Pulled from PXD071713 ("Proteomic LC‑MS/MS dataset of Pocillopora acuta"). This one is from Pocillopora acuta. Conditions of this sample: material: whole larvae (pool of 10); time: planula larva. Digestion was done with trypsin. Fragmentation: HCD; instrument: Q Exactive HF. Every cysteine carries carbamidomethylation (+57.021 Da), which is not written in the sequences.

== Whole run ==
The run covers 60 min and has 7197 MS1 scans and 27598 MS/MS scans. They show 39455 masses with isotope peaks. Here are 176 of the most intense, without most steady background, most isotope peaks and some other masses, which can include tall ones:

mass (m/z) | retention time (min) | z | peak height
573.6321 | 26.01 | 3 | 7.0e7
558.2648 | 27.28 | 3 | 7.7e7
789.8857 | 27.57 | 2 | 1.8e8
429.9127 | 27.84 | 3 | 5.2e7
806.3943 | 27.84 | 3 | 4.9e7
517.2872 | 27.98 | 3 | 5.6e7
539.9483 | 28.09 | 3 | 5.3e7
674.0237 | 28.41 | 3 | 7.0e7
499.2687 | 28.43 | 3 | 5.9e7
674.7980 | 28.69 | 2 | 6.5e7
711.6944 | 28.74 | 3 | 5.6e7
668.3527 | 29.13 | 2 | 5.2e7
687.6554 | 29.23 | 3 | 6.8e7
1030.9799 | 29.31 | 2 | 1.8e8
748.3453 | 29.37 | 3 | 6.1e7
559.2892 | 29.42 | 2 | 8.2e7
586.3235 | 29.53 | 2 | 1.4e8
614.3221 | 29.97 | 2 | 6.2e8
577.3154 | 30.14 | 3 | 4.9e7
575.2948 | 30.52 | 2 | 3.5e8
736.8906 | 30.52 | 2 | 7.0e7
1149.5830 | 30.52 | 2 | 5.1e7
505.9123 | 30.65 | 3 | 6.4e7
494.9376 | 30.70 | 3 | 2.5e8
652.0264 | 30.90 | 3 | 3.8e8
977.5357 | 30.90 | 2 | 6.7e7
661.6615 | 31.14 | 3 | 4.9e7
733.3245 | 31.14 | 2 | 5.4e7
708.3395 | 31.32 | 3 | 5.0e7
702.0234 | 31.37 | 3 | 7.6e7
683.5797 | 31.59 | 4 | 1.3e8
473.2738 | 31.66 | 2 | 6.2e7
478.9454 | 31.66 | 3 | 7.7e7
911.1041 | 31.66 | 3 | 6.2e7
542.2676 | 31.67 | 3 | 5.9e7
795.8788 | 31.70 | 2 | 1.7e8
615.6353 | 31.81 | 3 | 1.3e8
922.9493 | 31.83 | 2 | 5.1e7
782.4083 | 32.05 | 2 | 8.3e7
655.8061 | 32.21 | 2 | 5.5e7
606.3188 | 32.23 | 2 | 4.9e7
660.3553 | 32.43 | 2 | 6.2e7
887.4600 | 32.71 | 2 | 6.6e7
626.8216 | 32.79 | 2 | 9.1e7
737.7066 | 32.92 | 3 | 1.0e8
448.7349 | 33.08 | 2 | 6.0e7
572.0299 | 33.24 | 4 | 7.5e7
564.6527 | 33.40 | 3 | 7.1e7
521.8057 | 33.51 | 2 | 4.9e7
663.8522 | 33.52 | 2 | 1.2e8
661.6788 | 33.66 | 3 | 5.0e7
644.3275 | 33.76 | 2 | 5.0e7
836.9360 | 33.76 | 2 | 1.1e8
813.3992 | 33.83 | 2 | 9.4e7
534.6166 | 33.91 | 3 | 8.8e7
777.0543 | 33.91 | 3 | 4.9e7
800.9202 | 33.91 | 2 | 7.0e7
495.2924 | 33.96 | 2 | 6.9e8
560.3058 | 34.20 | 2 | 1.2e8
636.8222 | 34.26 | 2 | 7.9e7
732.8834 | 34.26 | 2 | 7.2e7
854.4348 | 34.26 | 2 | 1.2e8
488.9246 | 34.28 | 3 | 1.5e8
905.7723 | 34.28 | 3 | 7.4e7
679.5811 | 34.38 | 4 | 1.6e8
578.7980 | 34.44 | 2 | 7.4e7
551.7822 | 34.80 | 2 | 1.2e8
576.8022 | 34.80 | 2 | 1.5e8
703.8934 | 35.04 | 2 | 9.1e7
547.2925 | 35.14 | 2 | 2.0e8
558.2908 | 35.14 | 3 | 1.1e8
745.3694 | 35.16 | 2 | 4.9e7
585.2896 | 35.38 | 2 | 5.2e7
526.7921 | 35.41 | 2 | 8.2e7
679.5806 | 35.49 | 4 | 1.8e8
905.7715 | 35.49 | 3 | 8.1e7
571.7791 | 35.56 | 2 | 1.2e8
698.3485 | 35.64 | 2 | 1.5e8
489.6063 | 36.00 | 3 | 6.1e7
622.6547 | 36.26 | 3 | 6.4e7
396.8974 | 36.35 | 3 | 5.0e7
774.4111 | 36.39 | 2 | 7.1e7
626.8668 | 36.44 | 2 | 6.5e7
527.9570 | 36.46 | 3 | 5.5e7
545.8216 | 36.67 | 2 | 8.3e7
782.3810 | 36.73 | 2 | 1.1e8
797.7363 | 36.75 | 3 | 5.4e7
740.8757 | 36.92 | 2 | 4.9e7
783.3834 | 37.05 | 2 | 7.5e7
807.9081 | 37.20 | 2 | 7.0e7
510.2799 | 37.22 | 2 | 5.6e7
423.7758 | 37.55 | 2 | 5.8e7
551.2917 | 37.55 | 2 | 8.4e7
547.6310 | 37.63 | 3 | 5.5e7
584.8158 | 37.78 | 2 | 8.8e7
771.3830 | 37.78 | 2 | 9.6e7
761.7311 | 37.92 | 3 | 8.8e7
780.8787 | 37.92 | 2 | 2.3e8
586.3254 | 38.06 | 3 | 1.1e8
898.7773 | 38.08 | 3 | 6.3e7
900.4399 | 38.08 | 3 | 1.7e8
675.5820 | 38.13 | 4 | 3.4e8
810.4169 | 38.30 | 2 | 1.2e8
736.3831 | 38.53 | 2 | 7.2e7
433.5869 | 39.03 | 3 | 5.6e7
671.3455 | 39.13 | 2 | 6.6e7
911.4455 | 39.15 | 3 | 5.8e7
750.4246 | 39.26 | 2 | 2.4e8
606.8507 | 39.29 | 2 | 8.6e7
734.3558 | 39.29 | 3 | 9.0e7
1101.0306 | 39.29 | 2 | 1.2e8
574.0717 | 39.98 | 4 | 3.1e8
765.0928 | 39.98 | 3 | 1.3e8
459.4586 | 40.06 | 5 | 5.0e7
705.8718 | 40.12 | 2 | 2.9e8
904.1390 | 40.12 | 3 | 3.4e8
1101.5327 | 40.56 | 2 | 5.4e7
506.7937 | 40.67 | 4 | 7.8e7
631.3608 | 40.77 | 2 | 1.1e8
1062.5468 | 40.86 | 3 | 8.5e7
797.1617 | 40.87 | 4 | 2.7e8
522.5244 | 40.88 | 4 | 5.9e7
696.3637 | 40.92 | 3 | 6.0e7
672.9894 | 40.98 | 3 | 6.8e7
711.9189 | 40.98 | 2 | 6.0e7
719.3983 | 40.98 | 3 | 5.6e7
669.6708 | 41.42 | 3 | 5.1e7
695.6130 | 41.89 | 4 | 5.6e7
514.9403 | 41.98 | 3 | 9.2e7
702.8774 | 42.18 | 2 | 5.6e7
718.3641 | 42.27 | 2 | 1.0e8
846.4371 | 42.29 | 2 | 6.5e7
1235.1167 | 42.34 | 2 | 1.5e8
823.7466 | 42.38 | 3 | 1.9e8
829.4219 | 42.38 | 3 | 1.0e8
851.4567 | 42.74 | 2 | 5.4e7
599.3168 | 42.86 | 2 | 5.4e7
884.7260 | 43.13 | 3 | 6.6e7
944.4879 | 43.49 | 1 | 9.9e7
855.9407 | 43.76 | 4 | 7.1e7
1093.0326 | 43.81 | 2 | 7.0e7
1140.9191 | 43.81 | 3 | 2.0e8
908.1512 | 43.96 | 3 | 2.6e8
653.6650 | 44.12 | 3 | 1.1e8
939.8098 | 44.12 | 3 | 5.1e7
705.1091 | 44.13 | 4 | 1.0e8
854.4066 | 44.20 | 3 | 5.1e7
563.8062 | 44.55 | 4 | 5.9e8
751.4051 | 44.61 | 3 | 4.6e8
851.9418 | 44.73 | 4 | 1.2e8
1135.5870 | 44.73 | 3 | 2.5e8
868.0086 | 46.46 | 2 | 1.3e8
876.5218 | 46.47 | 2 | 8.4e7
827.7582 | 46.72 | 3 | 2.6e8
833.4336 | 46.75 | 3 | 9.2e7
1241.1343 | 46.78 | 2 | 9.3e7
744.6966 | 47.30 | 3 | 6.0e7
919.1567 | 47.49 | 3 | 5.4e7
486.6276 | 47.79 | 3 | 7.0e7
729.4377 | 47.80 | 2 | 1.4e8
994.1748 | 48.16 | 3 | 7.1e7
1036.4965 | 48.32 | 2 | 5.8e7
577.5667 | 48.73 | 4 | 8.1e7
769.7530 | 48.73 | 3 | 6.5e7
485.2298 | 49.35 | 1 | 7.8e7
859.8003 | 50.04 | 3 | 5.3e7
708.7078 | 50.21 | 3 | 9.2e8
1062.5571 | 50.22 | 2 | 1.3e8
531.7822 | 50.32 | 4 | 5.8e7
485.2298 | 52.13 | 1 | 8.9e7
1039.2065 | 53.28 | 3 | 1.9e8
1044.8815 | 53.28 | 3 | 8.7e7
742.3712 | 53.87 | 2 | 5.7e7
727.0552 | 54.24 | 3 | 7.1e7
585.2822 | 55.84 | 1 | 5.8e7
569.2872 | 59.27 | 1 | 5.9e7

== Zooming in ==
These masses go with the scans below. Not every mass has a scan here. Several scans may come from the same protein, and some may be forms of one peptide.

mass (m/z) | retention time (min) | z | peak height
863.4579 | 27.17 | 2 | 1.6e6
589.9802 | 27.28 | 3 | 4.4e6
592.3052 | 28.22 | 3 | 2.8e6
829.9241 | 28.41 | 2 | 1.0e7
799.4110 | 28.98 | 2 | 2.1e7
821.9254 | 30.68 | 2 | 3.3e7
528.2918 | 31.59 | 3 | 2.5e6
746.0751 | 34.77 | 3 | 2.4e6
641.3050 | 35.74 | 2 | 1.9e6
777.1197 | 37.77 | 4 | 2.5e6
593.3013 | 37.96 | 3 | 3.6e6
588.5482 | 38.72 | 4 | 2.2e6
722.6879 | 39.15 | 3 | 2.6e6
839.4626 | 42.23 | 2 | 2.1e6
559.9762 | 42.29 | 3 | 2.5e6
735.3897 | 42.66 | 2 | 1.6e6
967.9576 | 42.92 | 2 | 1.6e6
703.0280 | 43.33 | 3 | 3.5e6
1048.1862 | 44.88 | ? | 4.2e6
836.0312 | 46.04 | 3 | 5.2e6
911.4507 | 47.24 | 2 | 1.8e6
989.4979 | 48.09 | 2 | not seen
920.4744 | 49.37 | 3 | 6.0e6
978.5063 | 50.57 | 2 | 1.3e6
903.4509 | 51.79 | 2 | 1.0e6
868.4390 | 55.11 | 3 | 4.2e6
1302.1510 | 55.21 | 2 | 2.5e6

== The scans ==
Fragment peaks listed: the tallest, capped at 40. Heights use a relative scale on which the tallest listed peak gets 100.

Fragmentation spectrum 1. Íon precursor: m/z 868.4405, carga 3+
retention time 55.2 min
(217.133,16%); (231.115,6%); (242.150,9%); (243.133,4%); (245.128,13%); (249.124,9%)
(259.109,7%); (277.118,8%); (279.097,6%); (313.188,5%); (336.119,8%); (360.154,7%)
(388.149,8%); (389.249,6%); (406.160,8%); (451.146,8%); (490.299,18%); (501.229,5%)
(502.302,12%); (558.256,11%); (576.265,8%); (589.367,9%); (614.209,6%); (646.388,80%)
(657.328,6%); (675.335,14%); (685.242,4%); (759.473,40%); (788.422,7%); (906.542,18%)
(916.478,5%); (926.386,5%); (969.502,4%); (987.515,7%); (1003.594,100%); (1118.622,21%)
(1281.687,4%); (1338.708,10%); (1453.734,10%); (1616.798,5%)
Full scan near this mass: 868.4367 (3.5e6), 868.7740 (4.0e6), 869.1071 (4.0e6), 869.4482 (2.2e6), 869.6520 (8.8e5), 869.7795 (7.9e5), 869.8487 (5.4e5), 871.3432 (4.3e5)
Top hit: EFELGVLQAYDGYDPFLGVTTLR
Reliability: 99%
Protein: SEA domain-containing protein (pdam_00016631, A0A3M6TFQ3, Pocillopora damicornis)
Annotated peaks: y9+ at 1003.594, y6+ at 646.388, y7+ at 759.473, y10+ at 1118.622, y4+ at 490.299, y8+ at 906.542, int PF-CO at 217.133, b6+ at 675.335, int PF at 245.128, y9++ at 502.302, b5-H2O+ at 558.256, y13+ at 1453.734, y12+ at 1338.708, y5+ at 589.367, int LQ at 242.150, a2+ at 249.124, b3+ at 406.160, b5+ at 576.265, int YDG at 336.119, b2+ at 277.118, int DGYD at 451.146, b3-H2O+ at 388.149, b9+ at 987.515, int DPF at 360.154, b7+ at 788.422, b2-H2O+ at 259.109, b6-H2O+ at 657.328, int YD at 279.097, y3+ at 389.249, y14+ at 1616.798, b8+ at 916.478, int LQA at 313.188, b9-H2O+ at 969.502, y11+ at 1281.687, int EL at 243.133

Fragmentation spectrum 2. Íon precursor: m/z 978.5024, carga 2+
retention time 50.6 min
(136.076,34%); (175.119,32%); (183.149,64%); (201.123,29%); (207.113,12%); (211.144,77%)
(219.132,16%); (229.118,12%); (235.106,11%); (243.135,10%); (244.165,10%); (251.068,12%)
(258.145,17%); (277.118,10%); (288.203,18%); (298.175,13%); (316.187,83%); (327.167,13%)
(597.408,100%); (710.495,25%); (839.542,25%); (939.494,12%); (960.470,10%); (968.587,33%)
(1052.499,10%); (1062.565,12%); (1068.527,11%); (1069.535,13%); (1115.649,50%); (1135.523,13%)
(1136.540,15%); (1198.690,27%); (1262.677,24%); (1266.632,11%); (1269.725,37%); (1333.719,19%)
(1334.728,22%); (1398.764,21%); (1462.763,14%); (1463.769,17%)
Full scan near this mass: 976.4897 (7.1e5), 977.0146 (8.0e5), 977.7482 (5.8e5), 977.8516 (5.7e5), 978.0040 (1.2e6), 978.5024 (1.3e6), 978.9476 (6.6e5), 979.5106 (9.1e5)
Top hit: no reliable match
A peptide near this m/z would explain some peaks: SGLSFEAM(+15.99)FEEIPLVIR [z=2] - y1+ at 175.119, b3+ at 258.145, y2+ at 288.203, y5+ at 597.408, y6+ at 710.495, y9+ at 1115.649, y10+ at 1262.677, y11+ at 1333.719, y12+ at 1462.763

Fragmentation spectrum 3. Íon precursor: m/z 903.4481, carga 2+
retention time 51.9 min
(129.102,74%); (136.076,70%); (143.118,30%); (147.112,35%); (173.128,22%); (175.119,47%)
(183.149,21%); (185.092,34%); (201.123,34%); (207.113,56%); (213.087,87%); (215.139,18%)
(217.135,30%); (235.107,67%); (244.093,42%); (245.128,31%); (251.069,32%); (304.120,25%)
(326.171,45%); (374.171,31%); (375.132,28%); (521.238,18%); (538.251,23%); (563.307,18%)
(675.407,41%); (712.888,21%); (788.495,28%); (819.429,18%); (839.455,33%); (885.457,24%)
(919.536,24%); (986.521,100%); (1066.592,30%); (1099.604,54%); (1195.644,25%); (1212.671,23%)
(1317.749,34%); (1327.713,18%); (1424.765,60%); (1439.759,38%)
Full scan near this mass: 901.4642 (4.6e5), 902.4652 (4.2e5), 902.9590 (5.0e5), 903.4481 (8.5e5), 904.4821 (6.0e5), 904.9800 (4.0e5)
Top hit: AYMPFEFMLGTGTVIK as its M+1 isotope
Reliability: 90%
Protein: peptidylprolyl isomerase (pdam_00013607, A0A3M6U1X9, Pocillopora damicornis)
Annotated peaks: y1-H2O+ at 129.102, Y immonium at 136.076, b2+ at 235.107, a2+ at 207.113, y7+ at 675.407, y13+ at 1439.759, y1+ at 147.112, int PFE at 374.171, y10+ at 1066.592, y8+ at 788.495, y11+ at 1195.644, y9+ at 919.536, int PFEF at 521.238

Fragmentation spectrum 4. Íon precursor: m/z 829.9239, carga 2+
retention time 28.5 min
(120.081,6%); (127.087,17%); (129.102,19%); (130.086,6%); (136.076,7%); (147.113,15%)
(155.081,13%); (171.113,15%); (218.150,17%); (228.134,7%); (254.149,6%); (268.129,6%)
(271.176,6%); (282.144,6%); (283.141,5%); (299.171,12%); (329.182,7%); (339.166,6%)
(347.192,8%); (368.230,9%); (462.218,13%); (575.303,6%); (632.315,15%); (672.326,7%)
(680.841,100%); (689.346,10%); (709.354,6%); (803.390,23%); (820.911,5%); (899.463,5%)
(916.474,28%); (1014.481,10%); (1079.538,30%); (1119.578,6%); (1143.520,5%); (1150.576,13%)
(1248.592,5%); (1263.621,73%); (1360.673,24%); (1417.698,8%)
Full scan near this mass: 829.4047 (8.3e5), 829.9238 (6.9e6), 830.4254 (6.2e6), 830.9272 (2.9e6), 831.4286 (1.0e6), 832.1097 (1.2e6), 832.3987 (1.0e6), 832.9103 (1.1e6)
Top hit: LGAGPP(+15.99)AYLNNIDEAK
Reliability: 90%
Protein: Uncharacterized protein (pdam_00025269, A0A3M6UFQ8, Pocillopora damicornis)
Annotated peaks: y12++ at 680.841, y11+ at 1263.621, y9+ at 1079.538, y8+ at 916.474, y12+ at 1360.673, y7+ at 803.390, y1-H2O+ at 129.102, int GP-CO at 127.087, y2+ at 218.150, b2+ at 171.113, y1+ at 147.113, y11++ at 632.315, y4+ at 462.218, y10+ at 1150.576, int GP at 155.081, b4+ at 299.171, y6+ at 689.346, y13+ at 1417.698, y3+ at 347.192, y3-H2O+ at 329.182, int LN at 228.134, Y immonium at 136.076, y6-NH3+ at 672.326, y13++ at 709.354, a4+ at 271.176, y1-NH3+ at 130.086, y5+ at 575.303, int GPP(+15.99) at 268.129, int AGPP(+15.99) at 339.166, int PP(+15.99)A at 282.144, precursor-H2O++ at 820.911, int GAGP at 283.141

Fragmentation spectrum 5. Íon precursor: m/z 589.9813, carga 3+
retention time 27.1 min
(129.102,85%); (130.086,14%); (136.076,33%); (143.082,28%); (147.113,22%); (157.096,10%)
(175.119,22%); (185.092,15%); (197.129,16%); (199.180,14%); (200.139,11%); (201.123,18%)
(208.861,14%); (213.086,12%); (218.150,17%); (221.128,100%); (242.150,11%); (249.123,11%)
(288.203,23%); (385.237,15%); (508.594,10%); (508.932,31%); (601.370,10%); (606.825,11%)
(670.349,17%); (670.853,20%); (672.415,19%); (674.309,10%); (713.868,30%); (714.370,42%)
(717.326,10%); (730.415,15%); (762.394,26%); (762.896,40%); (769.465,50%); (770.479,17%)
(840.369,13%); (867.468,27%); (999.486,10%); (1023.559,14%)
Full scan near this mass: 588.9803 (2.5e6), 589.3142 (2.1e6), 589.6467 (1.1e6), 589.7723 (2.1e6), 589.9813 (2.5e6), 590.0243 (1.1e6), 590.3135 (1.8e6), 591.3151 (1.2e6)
Top hit: AAQELEKNDPPIMLAK
Reliability: 90%
Protein: Protein disulfide-isomerase (pdam_00008148, A0A3M6TC53, Pocillopora damicornis)
Annotated peaks: y1-H2O+ at 129.102, y7+ at 769.465, b2+ at 143.082, y8-NH3+ at 867.468, y1+ at 147.113, y6+ at 672.415, y2-NH3+ at 201.123, y2+ at 218.150, y7++ at 385.237, y1-NH3+ at 130.086, y2-H2O+ at 200.139, b9+ at 999.486
Likely co-fragmented peptide: AAVPSGASTGVHEALELR [z=3] - y1+ at 175.119, b3+ at 242.150, y2+ at 288.203, y5+ at 601.370, y6+ at 730.415, y9+ at 1023.559

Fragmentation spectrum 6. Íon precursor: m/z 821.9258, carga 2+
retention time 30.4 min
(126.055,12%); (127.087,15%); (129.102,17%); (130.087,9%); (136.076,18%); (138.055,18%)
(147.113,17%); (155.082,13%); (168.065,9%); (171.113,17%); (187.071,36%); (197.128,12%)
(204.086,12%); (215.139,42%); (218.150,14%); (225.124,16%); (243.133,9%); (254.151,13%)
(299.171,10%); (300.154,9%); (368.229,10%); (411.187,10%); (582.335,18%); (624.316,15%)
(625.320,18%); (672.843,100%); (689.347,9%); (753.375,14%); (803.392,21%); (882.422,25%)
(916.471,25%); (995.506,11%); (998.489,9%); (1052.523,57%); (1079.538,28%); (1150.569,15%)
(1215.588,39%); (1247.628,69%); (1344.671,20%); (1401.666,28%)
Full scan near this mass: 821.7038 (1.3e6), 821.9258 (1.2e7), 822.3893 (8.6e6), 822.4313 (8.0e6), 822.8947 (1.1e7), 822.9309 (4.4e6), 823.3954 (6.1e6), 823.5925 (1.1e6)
Against scan 4, the neutral mass is about 16.00 Da lighter. Recurring here: scan 4's b4+, y1+, y2+, y6+, y7+, y8+, y9+ and y10+. Shifted by that mass, divided by the ion's charge: that scan's y11+ to 1247.628, y11++ to 624.316, y12+ to 1344.671, y12++ to 672.843.
Top hit: LGAGPPAYLNNIDEAK
Reliability: 99%
Protein: Uncharacterized protein (pdam_00025269, A0A3M6UFQ8, Pocillopora damicornis)
Annotated peaks: y12++ at 672.843, y11+ at 1247.628, y9+ at 1079.538, y8+ at 916.471, y7+ at 803.392, y12+ at 1344.671, Y immonium at 136.076, y1+ at 147.113, b2+ at 171.113, y1-H2O+ at 129.102, y11++ at 624.316, int GP-CO at 127.087, y10+ at 1150.569, y2+ at 218.150, int GP at 155.082, b4+ at 299.171, y1-NH3+ at 130.087, y6+ at 689.347
Likely co-fragmented peptide: ELGEYGLEQYSEVK [z=2] - b2+ at 243.133, b3+ at 300.154, y5+ at 625.320, y6+ at 753.375, y7+ at 882.422, y8+ at 995.506, y9+ at 1052.523, y10+ at 1215.588

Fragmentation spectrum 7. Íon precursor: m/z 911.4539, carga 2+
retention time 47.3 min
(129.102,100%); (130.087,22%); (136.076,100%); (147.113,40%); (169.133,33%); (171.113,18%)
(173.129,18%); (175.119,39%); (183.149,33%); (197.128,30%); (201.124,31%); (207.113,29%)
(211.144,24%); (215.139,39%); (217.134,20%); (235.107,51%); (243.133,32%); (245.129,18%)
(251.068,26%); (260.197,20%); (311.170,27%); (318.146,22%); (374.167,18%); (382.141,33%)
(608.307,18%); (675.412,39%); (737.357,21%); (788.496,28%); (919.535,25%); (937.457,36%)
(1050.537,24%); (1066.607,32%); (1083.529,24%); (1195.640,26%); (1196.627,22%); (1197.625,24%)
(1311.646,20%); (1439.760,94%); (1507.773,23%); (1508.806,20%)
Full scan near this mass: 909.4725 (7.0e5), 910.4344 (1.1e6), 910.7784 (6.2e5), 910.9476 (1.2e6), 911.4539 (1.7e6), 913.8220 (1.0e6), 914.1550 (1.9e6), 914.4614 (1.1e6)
Top hit: AYM(+15.99)PFEFMLGTGTVIK as its M+1 isotope
Reliability: 99%
Protein: peptidylprolyl isomerase (pdam_00013607, A0A3M6U1X9, Pocillopora damicornis)
Annotated peaks: y1-H2O+ at 129.102, Y immonium at 136.076, y13+ at 1439.760, b2+ at 235.107, y1+ at 147.113, y7+ at 675.412, b3+ at 382.141, y10+ at 1066.607, int TV at 201.124, a2+ at 207.113, y8+ at 788.496, y11+ at 1195.640, y9+ at 919.535, b3-CH4SO+ at 318.146, y1-NH3+ at 130.087, y2+ at 260.197, int PF-CO at 217.134, int TV-CO at 173.129, int LG at 171.113, int PF at 245.129

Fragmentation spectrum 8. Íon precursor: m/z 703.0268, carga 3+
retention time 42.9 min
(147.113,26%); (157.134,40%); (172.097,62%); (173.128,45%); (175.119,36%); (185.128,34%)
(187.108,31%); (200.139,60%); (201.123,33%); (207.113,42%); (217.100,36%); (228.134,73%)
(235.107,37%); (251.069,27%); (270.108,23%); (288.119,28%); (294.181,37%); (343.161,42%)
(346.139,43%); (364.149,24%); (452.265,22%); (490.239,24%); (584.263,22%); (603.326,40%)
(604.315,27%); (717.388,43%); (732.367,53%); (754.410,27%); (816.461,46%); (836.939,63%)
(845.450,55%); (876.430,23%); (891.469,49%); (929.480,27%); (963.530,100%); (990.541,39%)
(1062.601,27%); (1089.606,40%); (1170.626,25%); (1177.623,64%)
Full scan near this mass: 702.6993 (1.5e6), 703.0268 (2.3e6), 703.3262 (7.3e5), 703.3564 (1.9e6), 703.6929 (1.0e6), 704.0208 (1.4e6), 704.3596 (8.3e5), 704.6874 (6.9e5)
Top hit: FSEAPGDSNIVVHFAIEFK
Reliability: 90%
Protein: SEA domain-containing protein (pdam_00016631, A0A3M6TFQ3, Pocillopora damicornis)
Annotated peaks: y15++ at 836.939, y7+ at 891.469, b3-H2O+ at 346.139, a2+ at 207.113, y9+ at 1089.606, y8+ at 990.541, y2+ at 294.181, b2+ at 235.107, b2-H2O+ at 217.100, int SEA at 288.119, y6+ at 754.410, y1+ at 147.113, b3+ at 364.149, int PGD at 270.108, int PGDSNI at 584.263

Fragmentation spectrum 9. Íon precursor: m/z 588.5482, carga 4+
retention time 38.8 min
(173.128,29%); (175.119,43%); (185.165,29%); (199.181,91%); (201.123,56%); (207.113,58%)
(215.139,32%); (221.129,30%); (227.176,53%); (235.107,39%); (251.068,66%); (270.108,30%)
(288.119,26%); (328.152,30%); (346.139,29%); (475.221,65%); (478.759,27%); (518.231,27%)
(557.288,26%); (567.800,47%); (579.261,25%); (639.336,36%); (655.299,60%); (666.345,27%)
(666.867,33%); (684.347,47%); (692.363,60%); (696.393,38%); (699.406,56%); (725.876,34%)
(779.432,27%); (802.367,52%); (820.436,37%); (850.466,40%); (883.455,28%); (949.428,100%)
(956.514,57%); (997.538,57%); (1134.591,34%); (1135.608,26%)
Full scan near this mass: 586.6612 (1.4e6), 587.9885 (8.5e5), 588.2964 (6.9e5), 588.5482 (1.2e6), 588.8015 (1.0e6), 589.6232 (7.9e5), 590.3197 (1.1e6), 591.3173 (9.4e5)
Top hit: FSEAPGDSNIVVHFAIEFKDK as its M+1 isotope
Reliability: 85%
Protein: SEA domain-containing protein (pdam_00016631, A0A3M6TFQ3, Pocillopora damicornis)
Annotated peaks: a2+ at 207.113, y8+ at 997.538, y9++ at 567.800, y7+ at 850.466, b2+ at 235.107, y17+++ at 639.336, y9+ at 1134.591, y11++ at 666.867, int PGD at 270.108, b3-H2O+ at 346.139, y5+ at 666.345, y6+ at 779.432, int SEA at 288.119

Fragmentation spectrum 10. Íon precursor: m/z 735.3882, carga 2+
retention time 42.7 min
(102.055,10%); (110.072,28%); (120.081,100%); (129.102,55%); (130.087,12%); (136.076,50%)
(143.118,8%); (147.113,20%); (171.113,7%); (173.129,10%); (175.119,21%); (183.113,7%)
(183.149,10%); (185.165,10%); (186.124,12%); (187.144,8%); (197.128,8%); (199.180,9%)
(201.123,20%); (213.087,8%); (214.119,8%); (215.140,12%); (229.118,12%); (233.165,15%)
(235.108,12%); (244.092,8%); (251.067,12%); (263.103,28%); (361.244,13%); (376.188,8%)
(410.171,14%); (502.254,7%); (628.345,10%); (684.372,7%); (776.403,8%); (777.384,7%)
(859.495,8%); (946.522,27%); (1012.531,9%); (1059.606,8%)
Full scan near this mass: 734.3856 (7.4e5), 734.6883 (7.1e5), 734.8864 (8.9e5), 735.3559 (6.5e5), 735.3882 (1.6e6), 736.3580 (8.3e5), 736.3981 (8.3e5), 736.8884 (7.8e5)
Top hit: FDFLSNGDLVTLK as its M+1 isotope
Reliability: 99%
Protein: non-specific serine/threonine protein kinase (pdam_00005990, A0A3M6TDJ1, Pocillopora damicornis)
Annotated peaks: F immonium at 120.081, y1-H2O+ at 129.102, b2+ at 263.103, y9+ at 946.522, y1+ at 147.113, b3+ at 410.171, y3+ at 361.244, a2+ at 235.108, y1-NH3+ at 130.087, y10+ at 1059.606, y8+ at 859.495, int DFL at 376.188

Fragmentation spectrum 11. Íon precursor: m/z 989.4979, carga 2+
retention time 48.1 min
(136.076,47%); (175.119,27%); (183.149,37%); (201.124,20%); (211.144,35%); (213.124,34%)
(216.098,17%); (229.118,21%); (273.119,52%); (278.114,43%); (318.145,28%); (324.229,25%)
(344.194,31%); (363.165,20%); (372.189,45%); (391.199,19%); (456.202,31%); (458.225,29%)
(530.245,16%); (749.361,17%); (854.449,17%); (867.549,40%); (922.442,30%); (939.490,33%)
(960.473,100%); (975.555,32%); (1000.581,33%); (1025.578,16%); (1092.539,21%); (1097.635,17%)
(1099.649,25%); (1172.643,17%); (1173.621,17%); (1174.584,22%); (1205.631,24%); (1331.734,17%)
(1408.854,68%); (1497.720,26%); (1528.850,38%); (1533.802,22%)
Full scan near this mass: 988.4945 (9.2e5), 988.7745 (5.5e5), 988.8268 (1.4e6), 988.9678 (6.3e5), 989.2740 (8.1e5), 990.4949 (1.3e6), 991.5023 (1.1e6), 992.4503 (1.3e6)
Top hit: FEAVVSGLPEPEIEWFK as its M+1 isotope
Reliability: 45%
Runners-up: SLTVRAGSGEEDASSSVGLR - 5%
The fragments do not clearly separate these candidates.
Protein: non-specific serine/threonine protein kinase (pdam_00005990, A0A3M6TDJ1, Pocillopora damicornis), if the peptide is right
Annotated peaks (best match): b14+ at 1497.720, y9+ at 1174.584

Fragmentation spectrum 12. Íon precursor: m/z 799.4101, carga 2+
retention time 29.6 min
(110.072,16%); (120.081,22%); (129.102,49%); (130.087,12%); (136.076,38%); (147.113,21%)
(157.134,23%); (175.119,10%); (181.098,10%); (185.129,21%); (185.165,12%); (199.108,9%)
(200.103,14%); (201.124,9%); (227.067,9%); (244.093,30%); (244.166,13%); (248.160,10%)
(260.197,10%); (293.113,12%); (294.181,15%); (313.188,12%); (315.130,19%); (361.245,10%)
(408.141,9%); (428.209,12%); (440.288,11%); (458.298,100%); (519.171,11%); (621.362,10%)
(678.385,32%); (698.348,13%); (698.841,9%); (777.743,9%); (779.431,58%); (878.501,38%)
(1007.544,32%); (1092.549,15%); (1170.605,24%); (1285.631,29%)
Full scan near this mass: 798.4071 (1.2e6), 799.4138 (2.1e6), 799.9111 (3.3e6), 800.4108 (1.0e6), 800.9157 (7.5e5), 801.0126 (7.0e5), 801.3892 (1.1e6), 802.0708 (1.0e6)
Top hit: LAQDYEVTGYPTLK
Reliability: 99%
Protein: Protein disulfide-isomerase (pdam_00008148, A0A3M6TC53, Pocillopora damicornis)
Annotated peaks: y4+ at 458.298, y7+ at 779.431, y1-H2O+ at 129.102, Y immonium at 136.076, y8+ at 878.501, y9+ at 1007.544, y6+ at 678.385, int QD at 244.093, y11+ at 1285.631, y10+ at 1170.605, a2+ at 157.134, y1+ at 147.113, b2+ at 185.129, int AQD at 315.130, int AQ at 200.103, y12-H2O++ at 698.348, int YE at 293.113, y1-NH3+ at 130.087, b3+ at 313.188, y4-H2O+ at 440.288, y5+ at 621.362, y2+ at 260.197, y3+ at 361.245, int PT-H2O at 181.098, int DYE at 408.141, int VT at 201.124, int PT at 199.108, y12-NH3++ at 698.841

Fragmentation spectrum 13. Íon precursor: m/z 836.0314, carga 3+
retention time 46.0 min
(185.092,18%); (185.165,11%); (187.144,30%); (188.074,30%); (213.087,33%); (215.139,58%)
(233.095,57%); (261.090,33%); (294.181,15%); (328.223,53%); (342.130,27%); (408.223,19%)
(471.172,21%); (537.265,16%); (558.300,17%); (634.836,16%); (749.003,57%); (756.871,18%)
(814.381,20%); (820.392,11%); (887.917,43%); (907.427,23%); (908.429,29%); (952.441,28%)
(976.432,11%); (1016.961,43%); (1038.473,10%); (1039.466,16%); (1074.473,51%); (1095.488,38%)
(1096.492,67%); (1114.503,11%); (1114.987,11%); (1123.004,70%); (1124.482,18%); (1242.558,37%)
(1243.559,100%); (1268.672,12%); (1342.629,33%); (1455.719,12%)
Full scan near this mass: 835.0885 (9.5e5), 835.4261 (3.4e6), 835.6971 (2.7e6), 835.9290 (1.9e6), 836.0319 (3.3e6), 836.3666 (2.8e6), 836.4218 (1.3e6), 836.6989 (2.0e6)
Top hit: MEPDEEFDEDSLREFVENFK as its M+1 isotope
Reliability: 99%
Protein: Protein disulfide-isomerase (pdam_00008148, A0A3M6TC53, Pocillopora damicornis)
Annotated peaks: y18++ at 1123.004, y18+++ at 749.003, a2+ at 233.095, y17++ at 1074.473, y14++ at 887.917, y16++ at 1016.961, b2+ at 261.090, y15++ at 952.441, int EPD at 342.130, int EPDE at 471.172, y13++ at 814.381, y3+ at 408.223, y12++ at 756.871, y10++ at 634.836, y4+ at 537.265, y2+ at 294.181, y10+ at 1268.672

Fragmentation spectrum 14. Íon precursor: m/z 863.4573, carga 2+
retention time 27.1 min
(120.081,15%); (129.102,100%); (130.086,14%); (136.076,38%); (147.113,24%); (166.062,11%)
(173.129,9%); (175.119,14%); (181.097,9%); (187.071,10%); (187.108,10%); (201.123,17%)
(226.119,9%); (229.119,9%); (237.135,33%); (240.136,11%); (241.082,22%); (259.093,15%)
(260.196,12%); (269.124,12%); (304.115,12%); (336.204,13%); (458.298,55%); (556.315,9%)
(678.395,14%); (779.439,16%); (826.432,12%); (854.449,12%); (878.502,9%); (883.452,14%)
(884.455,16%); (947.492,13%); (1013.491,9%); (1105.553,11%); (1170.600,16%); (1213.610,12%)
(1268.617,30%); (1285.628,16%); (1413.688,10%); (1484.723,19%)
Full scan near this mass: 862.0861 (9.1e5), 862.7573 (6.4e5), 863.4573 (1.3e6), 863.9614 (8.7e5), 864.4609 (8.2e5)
Relative to scan 12, the neutral mass is about 128.09 Da heavier. The peaks in common include scan 12's y1+, y2+, y4+, y6+, y7+, y8+, y10+ and y11+.
Top hit: KLAQDYEVTGYPTLK
Reliability: 99%
Protein: Protein disulfide-isomerase (pdam_00008148, A0A3M6TC53, Pocillopora damicornis)
Annotated peaks: y1-H2O+ at 129.102, y4+ at 458.298, Y immonium at 136.076, b11+ at 1268.617, y1+ at 147.113, y13+ at 1484.723, int VT at 201.123, y10+ at 1170.600, y7+ at 779.439, y11+ at 1285.628, y1-NH3+ at 130.086, y6+ at 678.395, b8+ at 947.492, precursor-H2O++ at 854.449, y2+ at 260.196, b10+ at 1105.553, y12+ at 1413.688, b5+ at 556.315, y8+ at 878.502, int VT-CO at 173.129, int EV at 229.119

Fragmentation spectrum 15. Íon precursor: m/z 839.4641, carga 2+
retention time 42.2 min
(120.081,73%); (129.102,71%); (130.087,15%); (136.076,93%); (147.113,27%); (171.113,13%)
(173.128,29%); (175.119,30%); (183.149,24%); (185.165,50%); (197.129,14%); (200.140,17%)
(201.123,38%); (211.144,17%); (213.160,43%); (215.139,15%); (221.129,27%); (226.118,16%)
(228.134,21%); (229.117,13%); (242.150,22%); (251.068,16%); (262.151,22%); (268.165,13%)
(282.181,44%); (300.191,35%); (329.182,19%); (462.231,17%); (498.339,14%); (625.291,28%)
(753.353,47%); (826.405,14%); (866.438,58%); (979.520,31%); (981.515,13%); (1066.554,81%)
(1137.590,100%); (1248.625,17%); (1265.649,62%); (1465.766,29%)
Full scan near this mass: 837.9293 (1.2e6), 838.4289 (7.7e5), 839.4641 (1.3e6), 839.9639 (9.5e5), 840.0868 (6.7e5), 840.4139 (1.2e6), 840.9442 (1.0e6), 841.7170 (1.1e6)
Top hit: VLSLQASLIQYAESR
Reliability: 99%
Protein: PX domain-containing protein (PMEA_00017572, A0AAU9X667, Pocillopora meandrina)
Annotated peaks: y10+ at 1137.590, Y immonium at 136.076, y9+ at 1066.554, y11+ at 1265.649, y7+ at 866.438, a2+ at 185.165, y6+ at 753.353, b3-H2O+ at 282.181, b2+ at 213.160, int LS at 201.123, b3+ at 300.191, y8+ at 979.520, y1+ at 175.119, y13+ at 1465.766, int LS-CO at 173.128, y5+ at 625.291, y2+ at 262.151, int LQ at 242.150, int SLQ at 329.182, y11-NH3+ at 1248.625, y4+ at 462.231

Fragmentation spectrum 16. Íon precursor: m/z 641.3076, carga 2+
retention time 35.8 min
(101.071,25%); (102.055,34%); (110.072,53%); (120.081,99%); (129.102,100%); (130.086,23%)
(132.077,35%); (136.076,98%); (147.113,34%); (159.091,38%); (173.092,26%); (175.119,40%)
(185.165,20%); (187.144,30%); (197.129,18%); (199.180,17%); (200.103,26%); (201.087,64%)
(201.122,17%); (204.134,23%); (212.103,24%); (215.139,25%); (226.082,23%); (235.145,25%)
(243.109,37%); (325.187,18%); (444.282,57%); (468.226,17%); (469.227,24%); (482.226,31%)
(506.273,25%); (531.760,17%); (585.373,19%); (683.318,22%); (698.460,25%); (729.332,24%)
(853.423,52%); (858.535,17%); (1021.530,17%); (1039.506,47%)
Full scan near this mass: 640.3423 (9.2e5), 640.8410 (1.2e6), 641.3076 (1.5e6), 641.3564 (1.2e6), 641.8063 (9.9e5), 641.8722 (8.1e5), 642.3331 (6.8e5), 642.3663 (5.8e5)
Top hit: NQWGIVDYMR
Reliability: 99%
Protein: Protein disulfide-isomerase (pdam_00008148, A0A3M6TC53, Pocillopora damicornis)
Annotated peaks: Y immonium at 136.076, y7+ at 853.423, y8+ at 1039.506, y1+ at 175.119, W immonium at 159.091, b2+ at 243.109, Q immonium at 101.071, y3+ at 469.227, b2-NH3+ at 226.082, y5+ at 683.318

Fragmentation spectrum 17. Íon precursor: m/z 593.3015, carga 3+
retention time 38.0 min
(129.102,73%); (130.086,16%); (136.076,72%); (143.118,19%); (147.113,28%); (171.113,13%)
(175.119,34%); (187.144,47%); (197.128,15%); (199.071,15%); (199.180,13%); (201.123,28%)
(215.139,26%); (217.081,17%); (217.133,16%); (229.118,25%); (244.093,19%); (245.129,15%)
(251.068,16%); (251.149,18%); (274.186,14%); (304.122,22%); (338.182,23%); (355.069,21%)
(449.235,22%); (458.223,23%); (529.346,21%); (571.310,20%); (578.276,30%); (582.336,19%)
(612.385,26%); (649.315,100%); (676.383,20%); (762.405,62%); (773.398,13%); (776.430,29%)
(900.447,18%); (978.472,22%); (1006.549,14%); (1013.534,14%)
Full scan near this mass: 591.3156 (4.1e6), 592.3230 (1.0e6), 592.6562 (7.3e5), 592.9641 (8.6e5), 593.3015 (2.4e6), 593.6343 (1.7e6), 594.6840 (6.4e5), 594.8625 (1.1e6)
Top hit: DIEVAENKEGRFDVR as its M+1 isotope
Reliability: 45%
Runners-up: LTENIITEVMERDSK - 10%
The fragments do not clearly separate these candidates.
Protein: non-specific serine/threonine protein kinase (pdam_00005990, A0A3M6TDJ1, Pocillopora damicornis), if the peptide is right
Annotated peaks (best match): y1+ at 175.119, a2+ at 201.123, b2+ at 229.118, y5-NH3++ at 338.182, y8+ at 1006.549, y2+ at 274.186

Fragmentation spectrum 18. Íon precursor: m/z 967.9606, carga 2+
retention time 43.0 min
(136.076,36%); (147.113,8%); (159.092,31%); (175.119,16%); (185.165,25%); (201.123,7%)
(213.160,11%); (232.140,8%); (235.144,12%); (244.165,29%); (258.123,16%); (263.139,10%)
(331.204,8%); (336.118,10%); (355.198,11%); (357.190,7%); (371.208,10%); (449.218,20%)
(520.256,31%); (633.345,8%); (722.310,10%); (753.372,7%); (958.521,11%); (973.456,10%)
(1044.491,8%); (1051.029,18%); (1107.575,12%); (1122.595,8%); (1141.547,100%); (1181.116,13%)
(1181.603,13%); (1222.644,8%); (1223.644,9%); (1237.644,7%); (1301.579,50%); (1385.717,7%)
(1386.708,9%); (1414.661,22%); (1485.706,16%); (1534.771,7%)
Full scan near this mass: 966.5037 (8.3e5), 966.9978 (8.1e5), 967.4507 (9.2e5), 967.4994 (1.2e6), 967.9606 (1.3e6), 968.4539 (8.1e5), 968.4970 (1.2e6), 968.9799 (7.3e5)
Top hit: YVWALCPAGYYMQGVR as its M+1 isotope
Reliability: 99%
Protein: Uncharacterized protein (pdam_00025269, A0A3M6UFQ8, Pocillopora damicornis)
Annotated peaks: y10+ at 1141.547, y11+ at 1301.579, Y immonium at 136.076, b4+ at 520.256, W immonium at 159.092, y12+ at 1414.661, b3+ at 449.218, int WA at 258.123, y13+ at 1485.706, y1+ at 175.119, a2+ at 235.144, b2+ at 263.139, y8+ at 973.456, int WAL at 371.208, y9+ at 1044.491, b5+ at 633.345, y6+ at 753.372, int VWA at 357.190

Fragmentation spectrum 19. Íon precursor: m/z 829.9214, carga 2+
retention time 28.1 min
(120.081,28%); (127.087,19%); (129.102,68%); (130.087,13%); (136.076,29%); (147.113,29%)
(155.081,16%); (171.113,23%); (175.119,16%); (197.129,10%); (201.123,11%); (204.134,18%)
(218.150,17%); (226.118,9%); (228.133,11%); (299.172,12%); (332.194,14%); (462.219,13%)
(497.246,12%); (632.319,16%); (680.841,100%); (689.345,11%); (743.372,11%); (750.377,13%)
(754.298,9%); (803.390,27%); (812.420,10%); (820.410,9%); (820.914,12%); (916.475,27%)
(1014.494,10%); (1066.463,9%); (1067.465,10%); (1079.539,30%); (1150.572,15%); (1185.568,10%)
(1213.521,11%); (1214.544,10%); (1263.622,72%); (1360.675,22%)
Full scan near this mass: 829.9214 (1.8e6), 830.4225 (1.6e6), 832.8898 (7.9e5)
The same precursor as scan 4 and at about the same time. The peaks in common include that scan's y7+, y8+, y9+, y10+, y11+, y11++, y12+ and y12++.
Top hit: LGAGPP(+15.99)AYLNNIDEAK
Reliability: 90%
Protein: Uncharacterized protein (pdam_00025269, A0A3M6UFQ8, Pocillopora damicornis)
Annotated peaks: y12++ at 680.841, y11+ at 1263.622, y1-H2O+ at 129.102, y9+ at 1079.539, y1+ at 147.113, Y immonium at 136.076, y7+ at 803.390, y8+ at 916.475, b2+ at 171.113, y12+ at 1360.675, int GP-CO at 127.087, y2+ at 218.150, int GP at 155.081, y11++ at 632.319, y10+ at 1150.572, y4+ at 462.219, y1-NH3+ at 130.087, precursor-H2O++ at 820.914, b4+ at 299.172, y2-NH3+ at 201.123, y6+ at 689.345, int LN at 228.133, b8+ at 743.372, int AGP at 226.118

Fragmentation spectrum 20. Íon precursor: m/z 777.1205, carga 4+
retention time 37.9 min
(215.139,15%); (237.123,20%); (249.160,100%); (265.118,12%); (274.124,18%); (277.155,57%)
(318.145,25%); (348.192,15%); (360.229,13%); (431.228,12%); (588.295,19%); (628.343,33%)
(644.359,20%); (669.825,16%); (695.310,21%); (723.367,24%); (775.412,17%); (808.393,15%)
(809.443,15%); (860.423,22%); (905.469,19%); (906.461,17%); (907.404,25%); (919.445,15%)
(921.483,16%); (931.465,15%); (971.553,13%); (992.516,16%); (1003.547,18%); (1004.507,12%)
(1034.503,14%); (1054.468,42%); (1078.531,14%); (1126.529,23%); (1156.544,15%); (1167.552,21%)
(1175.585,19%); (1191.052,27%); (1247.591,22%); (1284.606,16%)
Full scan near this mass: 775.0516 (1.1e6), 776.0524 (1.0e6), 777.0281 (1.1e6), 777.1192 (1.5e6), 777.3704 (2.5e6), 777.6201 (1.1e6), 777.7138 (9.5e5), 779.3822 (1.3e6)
Top hit: LYATYLEANNDIRDDYPFAHTFDAAAK
Reliability: 99%
Protein: a variant or close relative of Protein disulfide-isomerase (pdam_00008148, A0A3M6TC53, Pocillopora damicornis)
Annotated peaks: a2+ at 249.160, b2+ at 277.155, y21++ at 1191.052, y7+ at 723.367, y20++ at 1126.529, y8+ at 860.423, y22++ at 1247.591, int TY-CO at 237.123, y11+ at 1175.585, y11++ at 588.295, y12++ at 669.825, b3+ at 348.192, y16++ at 919.445, y9+ at 931.465, y10+ at 1078.531, y4+ at 360.229, int TY at 265.118, b4-H2O+ at 431.228
Likely co-fragmented peptide: MAALLFSVDEENSK [z=2] - b3+ at 274.124, y8+ at 907.404, y9+ at 1054.468, y10+ at 1167.552

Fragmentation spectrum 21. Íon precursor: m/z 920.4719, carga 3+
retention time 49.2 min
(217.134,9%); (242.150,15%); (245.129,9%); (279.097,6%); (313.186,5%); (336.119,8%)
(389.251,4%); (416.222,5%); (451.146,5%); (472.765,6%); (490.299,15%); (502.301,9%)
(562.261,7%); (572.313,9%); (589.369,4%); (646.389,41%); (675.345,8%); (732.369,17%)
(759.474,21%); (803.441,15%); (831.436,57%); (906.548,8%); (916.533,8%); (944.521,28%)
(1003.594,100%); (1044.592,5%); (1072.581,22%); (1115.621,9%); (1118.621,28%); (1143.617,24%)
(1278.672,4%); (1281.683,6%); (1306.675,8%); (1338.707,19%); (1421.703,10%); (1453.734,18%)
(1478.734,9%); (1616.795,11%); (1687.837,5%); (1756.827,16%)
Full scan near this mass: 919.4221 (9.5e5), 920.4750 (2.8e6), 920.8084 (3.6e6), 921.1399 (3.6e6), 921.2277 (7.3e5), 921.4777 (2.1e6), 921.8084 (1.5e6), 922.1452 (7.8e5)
Relative to scan 1, this peptide measures about 156.09 Da heavier. The peaks in common include that scan's y8+, y9+, y9++, y10+, y11+, y12+, y13+ and y14+. Moved by the same mass: that scan's b3+ to 562.261 (b4+ here), b5+ to 732.369 (b6+ here), b6+ to 831.436 (b7+ here), b7+ to 944.521 (b8+ here), b8+ to 1072.581 (b9+ here).
Top hit: REFELGVLQAYDGYDPFLGVTTLR
Reliability: 99%
Protein: SEA domain-containing protein (pdam_00016631, A0A3M6TFQ3, Pocillopora damicornis)
Annotated peaks: y9+ at 1003.594, b7+ at 831.436, y6+ at 646.389, y10+ at 1118.621, b8+ at 944.521, b10+ at 1143.617, b9+ at 1072.581, y7+ at 759.474, y12+ at 1338.707, y13+ at 1453.734, b6+ at 732.369, b15+ at 1756.827, y4+ at 490.299, int LQ at 242.150, a7+ at 803.441, y14+ at 1616.795, b12+ at 1421.703, a10+ at 1115.621, int PF at 245.129, int PF-CO at 217.134, y9++ at 502.301, b10++ at 572.313, b13+ at 1478.734, int YDG at 336.119, b11+ at 1306.675, y8+ at 906.548, b5+ at 675.345, b4+ at 562.261, b8++ at 472.765, y11+ at 1281.683, int YD at 279.097, y15+ at 1687.837, int DGYD at 451.146, int LQA at 313.186, b7++ at 416.222, y5+ at 589.369, y3+ at 389.251

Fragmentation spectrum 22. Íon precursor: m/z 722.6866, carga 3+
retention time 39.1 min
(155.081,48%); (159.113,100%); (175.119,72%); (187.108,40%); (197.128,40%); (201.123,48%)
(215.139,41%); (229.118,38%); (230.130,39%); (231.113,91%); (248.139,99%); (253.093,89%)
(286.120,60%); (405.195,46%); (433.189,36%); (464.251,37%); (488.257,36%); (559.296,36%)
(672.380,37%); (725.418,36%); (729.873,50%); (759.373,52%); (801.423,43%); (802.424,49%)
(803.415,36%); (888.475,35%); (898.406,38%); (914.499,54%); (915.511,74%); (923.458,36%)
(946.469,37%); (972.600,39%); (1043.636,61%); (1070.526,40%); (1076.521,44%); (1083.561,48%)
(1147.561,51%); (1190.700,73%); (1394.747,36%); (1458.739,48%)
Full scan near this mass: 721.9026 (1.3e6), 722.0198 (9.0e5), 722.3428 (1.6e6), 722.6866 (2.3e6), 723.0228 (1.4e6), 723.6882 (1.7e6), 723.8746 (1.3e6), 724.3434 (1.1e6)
Top hit: RPLCVVYYDVDFGFEQR as its M+3 isotope
Reliability: 70%
Protein: Protein disulfide-isomerase (pdam_00008148, A0A3M6TC53, Pocillopora damicornis), if the peptide is right
Annotated peaks: y1+ at 175.119, y7+ at 898.406, b6+ at 725.418, b7+ at 888.475

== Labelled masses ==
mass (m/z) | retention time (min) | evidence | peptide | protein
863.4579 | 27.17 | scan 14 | KLAQDYEVTGYPTLK | Protein disulfide-isomerase (A0A3M6TC53)
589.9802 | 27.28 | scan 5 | AAQELEKNDPPIMLAK | Protein disulfide-isomerase (A0A3M6TC53)
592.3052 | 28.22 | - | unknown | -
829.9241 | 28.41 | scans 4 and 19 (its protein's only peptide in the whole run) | LGAGPP(+15.99)AYLNNIDEAK | Uncharacterized protein (A0A3M6UFQ8) (rests on one peptide)
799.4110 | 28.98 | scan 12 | LAQDYEVTGYPTLK | Protein disulfide-isomerase (A0A3M6TC53)
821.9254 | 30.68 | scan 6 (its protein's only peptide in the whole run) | LGAGPPAYLNNIDEAK | Uncharacterized protein (A0A3M6UFQ8) (rests on one peptide)
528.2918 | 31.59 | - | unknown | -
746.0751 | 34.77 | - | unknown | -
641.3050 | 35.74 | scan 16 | NQWGIVDYMR | Protein disulfide-isomerase (A0A3M6TC53)
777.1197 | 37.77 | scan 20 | LYATYLEANNDIRDDYPFAHTFDAAAK | a variant or close relative of Protein disulfide-isomerase (A0A3M6TC53)
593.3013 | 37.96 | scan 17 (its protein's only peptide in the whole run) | DIEVAENKEGRFDVR as its M+1 isotope (only a guess) | non-specific serine/threonine protein kinase (A0A3M6TDJ1), if the peptide is right (rests on one peptide)
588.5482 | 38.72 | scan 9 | FSEAPGDSNIVVHFAIEFKDK as its M+1 isotope | SEA domain-containing protein (A0A3M6TFQ3)
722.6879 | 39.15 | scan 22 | RPLCVVYYDVDFGFEQR as its M+3 isotope (uncertain) | Protein disulfide-isomerase (A0A3M6TC53), if the peptide is right
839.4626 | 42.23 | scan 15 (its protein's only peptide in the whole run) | VLSLQASLIQYAESR | PX domain-containing protein (A0AAU9X667) (rests on one peptide)
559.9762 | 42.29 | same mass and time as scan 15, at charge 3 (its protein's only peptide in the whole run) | VLSLQASLIQYAESR | PX domain-containing protein (A0AAU9X667) (rests on one peptide)
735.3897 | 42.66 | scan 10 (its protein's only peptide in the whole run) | FDFLSNGDLVTLK as its M+1 isotope | non-specific serine/threonine protein kinase (A0A3M6TDJ1) (rests on one peptide)
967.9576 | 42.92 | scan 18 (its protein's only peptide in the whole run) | YVWALCPAGYYMQGVR as its M+1 isotope | Uncharacterized protein (A0A3M6UFQ8) (rests on one peptide)
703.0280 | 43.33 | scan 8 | FSEAPGDSNIVVHFAIEFK | SEA domain-containing protein (A0A3M6TFQ3)
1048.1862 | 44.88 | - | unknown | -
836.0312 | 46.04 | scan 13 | MEPDEEFDEDSLREFVENFK as its M+1 isotope | Protein disulfide-isomerase (A0A3M6TC53)
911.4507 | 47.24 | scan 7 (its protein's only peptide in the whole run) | AYM(+15.99)PFEFMLGTGTVIK as its M+1 isotope | peptidylprolyl isomerase (A0A3M6U1X9) (rests on one peptide)
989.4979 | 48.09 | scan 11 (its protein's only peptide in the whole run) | FEAVVSGLPEPEIEWFK as its M+1 isotope (only a guess) | non-specific serine/threonine protein kinase (A0A3M6TDJ1), if the peptide is right (rests on one peptide)
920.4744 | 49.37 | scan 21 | REFELGVLQAYDGYDPFLGVTTLR | SEA domain-containing protein (A0A3M6TFQ3)
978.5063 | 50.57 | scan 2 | unknown | -
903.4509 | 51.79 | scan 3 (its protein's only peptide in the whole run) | AYMPFEFMLGTGTVIK as its M+1 isotope | peptidylprolyl isomerase (A0A3M6U1X9) (rests on one peptide)
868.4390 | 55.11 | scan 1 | EFELGVLQAYDGYDPFLGVTTLR | SEA domain-containing protein (A0A3M6TFQ3)
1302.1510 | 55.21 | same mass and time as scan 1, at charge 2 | EFELGVLQAYDGYDPFLGVTTLR | SEA domain-containing protein (A0A3M6TFQ3)

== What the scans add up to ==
- Scans 1, 8, 9 and 21: 4 peptides of SEA domain-containing protein (pdam_00016631, A0A3M6TFQ3, Pocillopora damicornis). These scans cover residues 153-197 of its 331 residues.
- Scans 4, 6, 18 and 19: 2 peptides of Uncharacterized protein (pdam_00025269, A0A3M6UFQ8, Pocillopora damicornis). These scans cover residues 126-157 of its 363 residues.
- Scans 5, 12, 13, 14, 16 and 20: 6 peptides of Protein disulfide-isomerase (pdam_00008148, A0A3M6TC53, Pocillopora damicornis) or of its close relatives. Scan 22 may belong here too.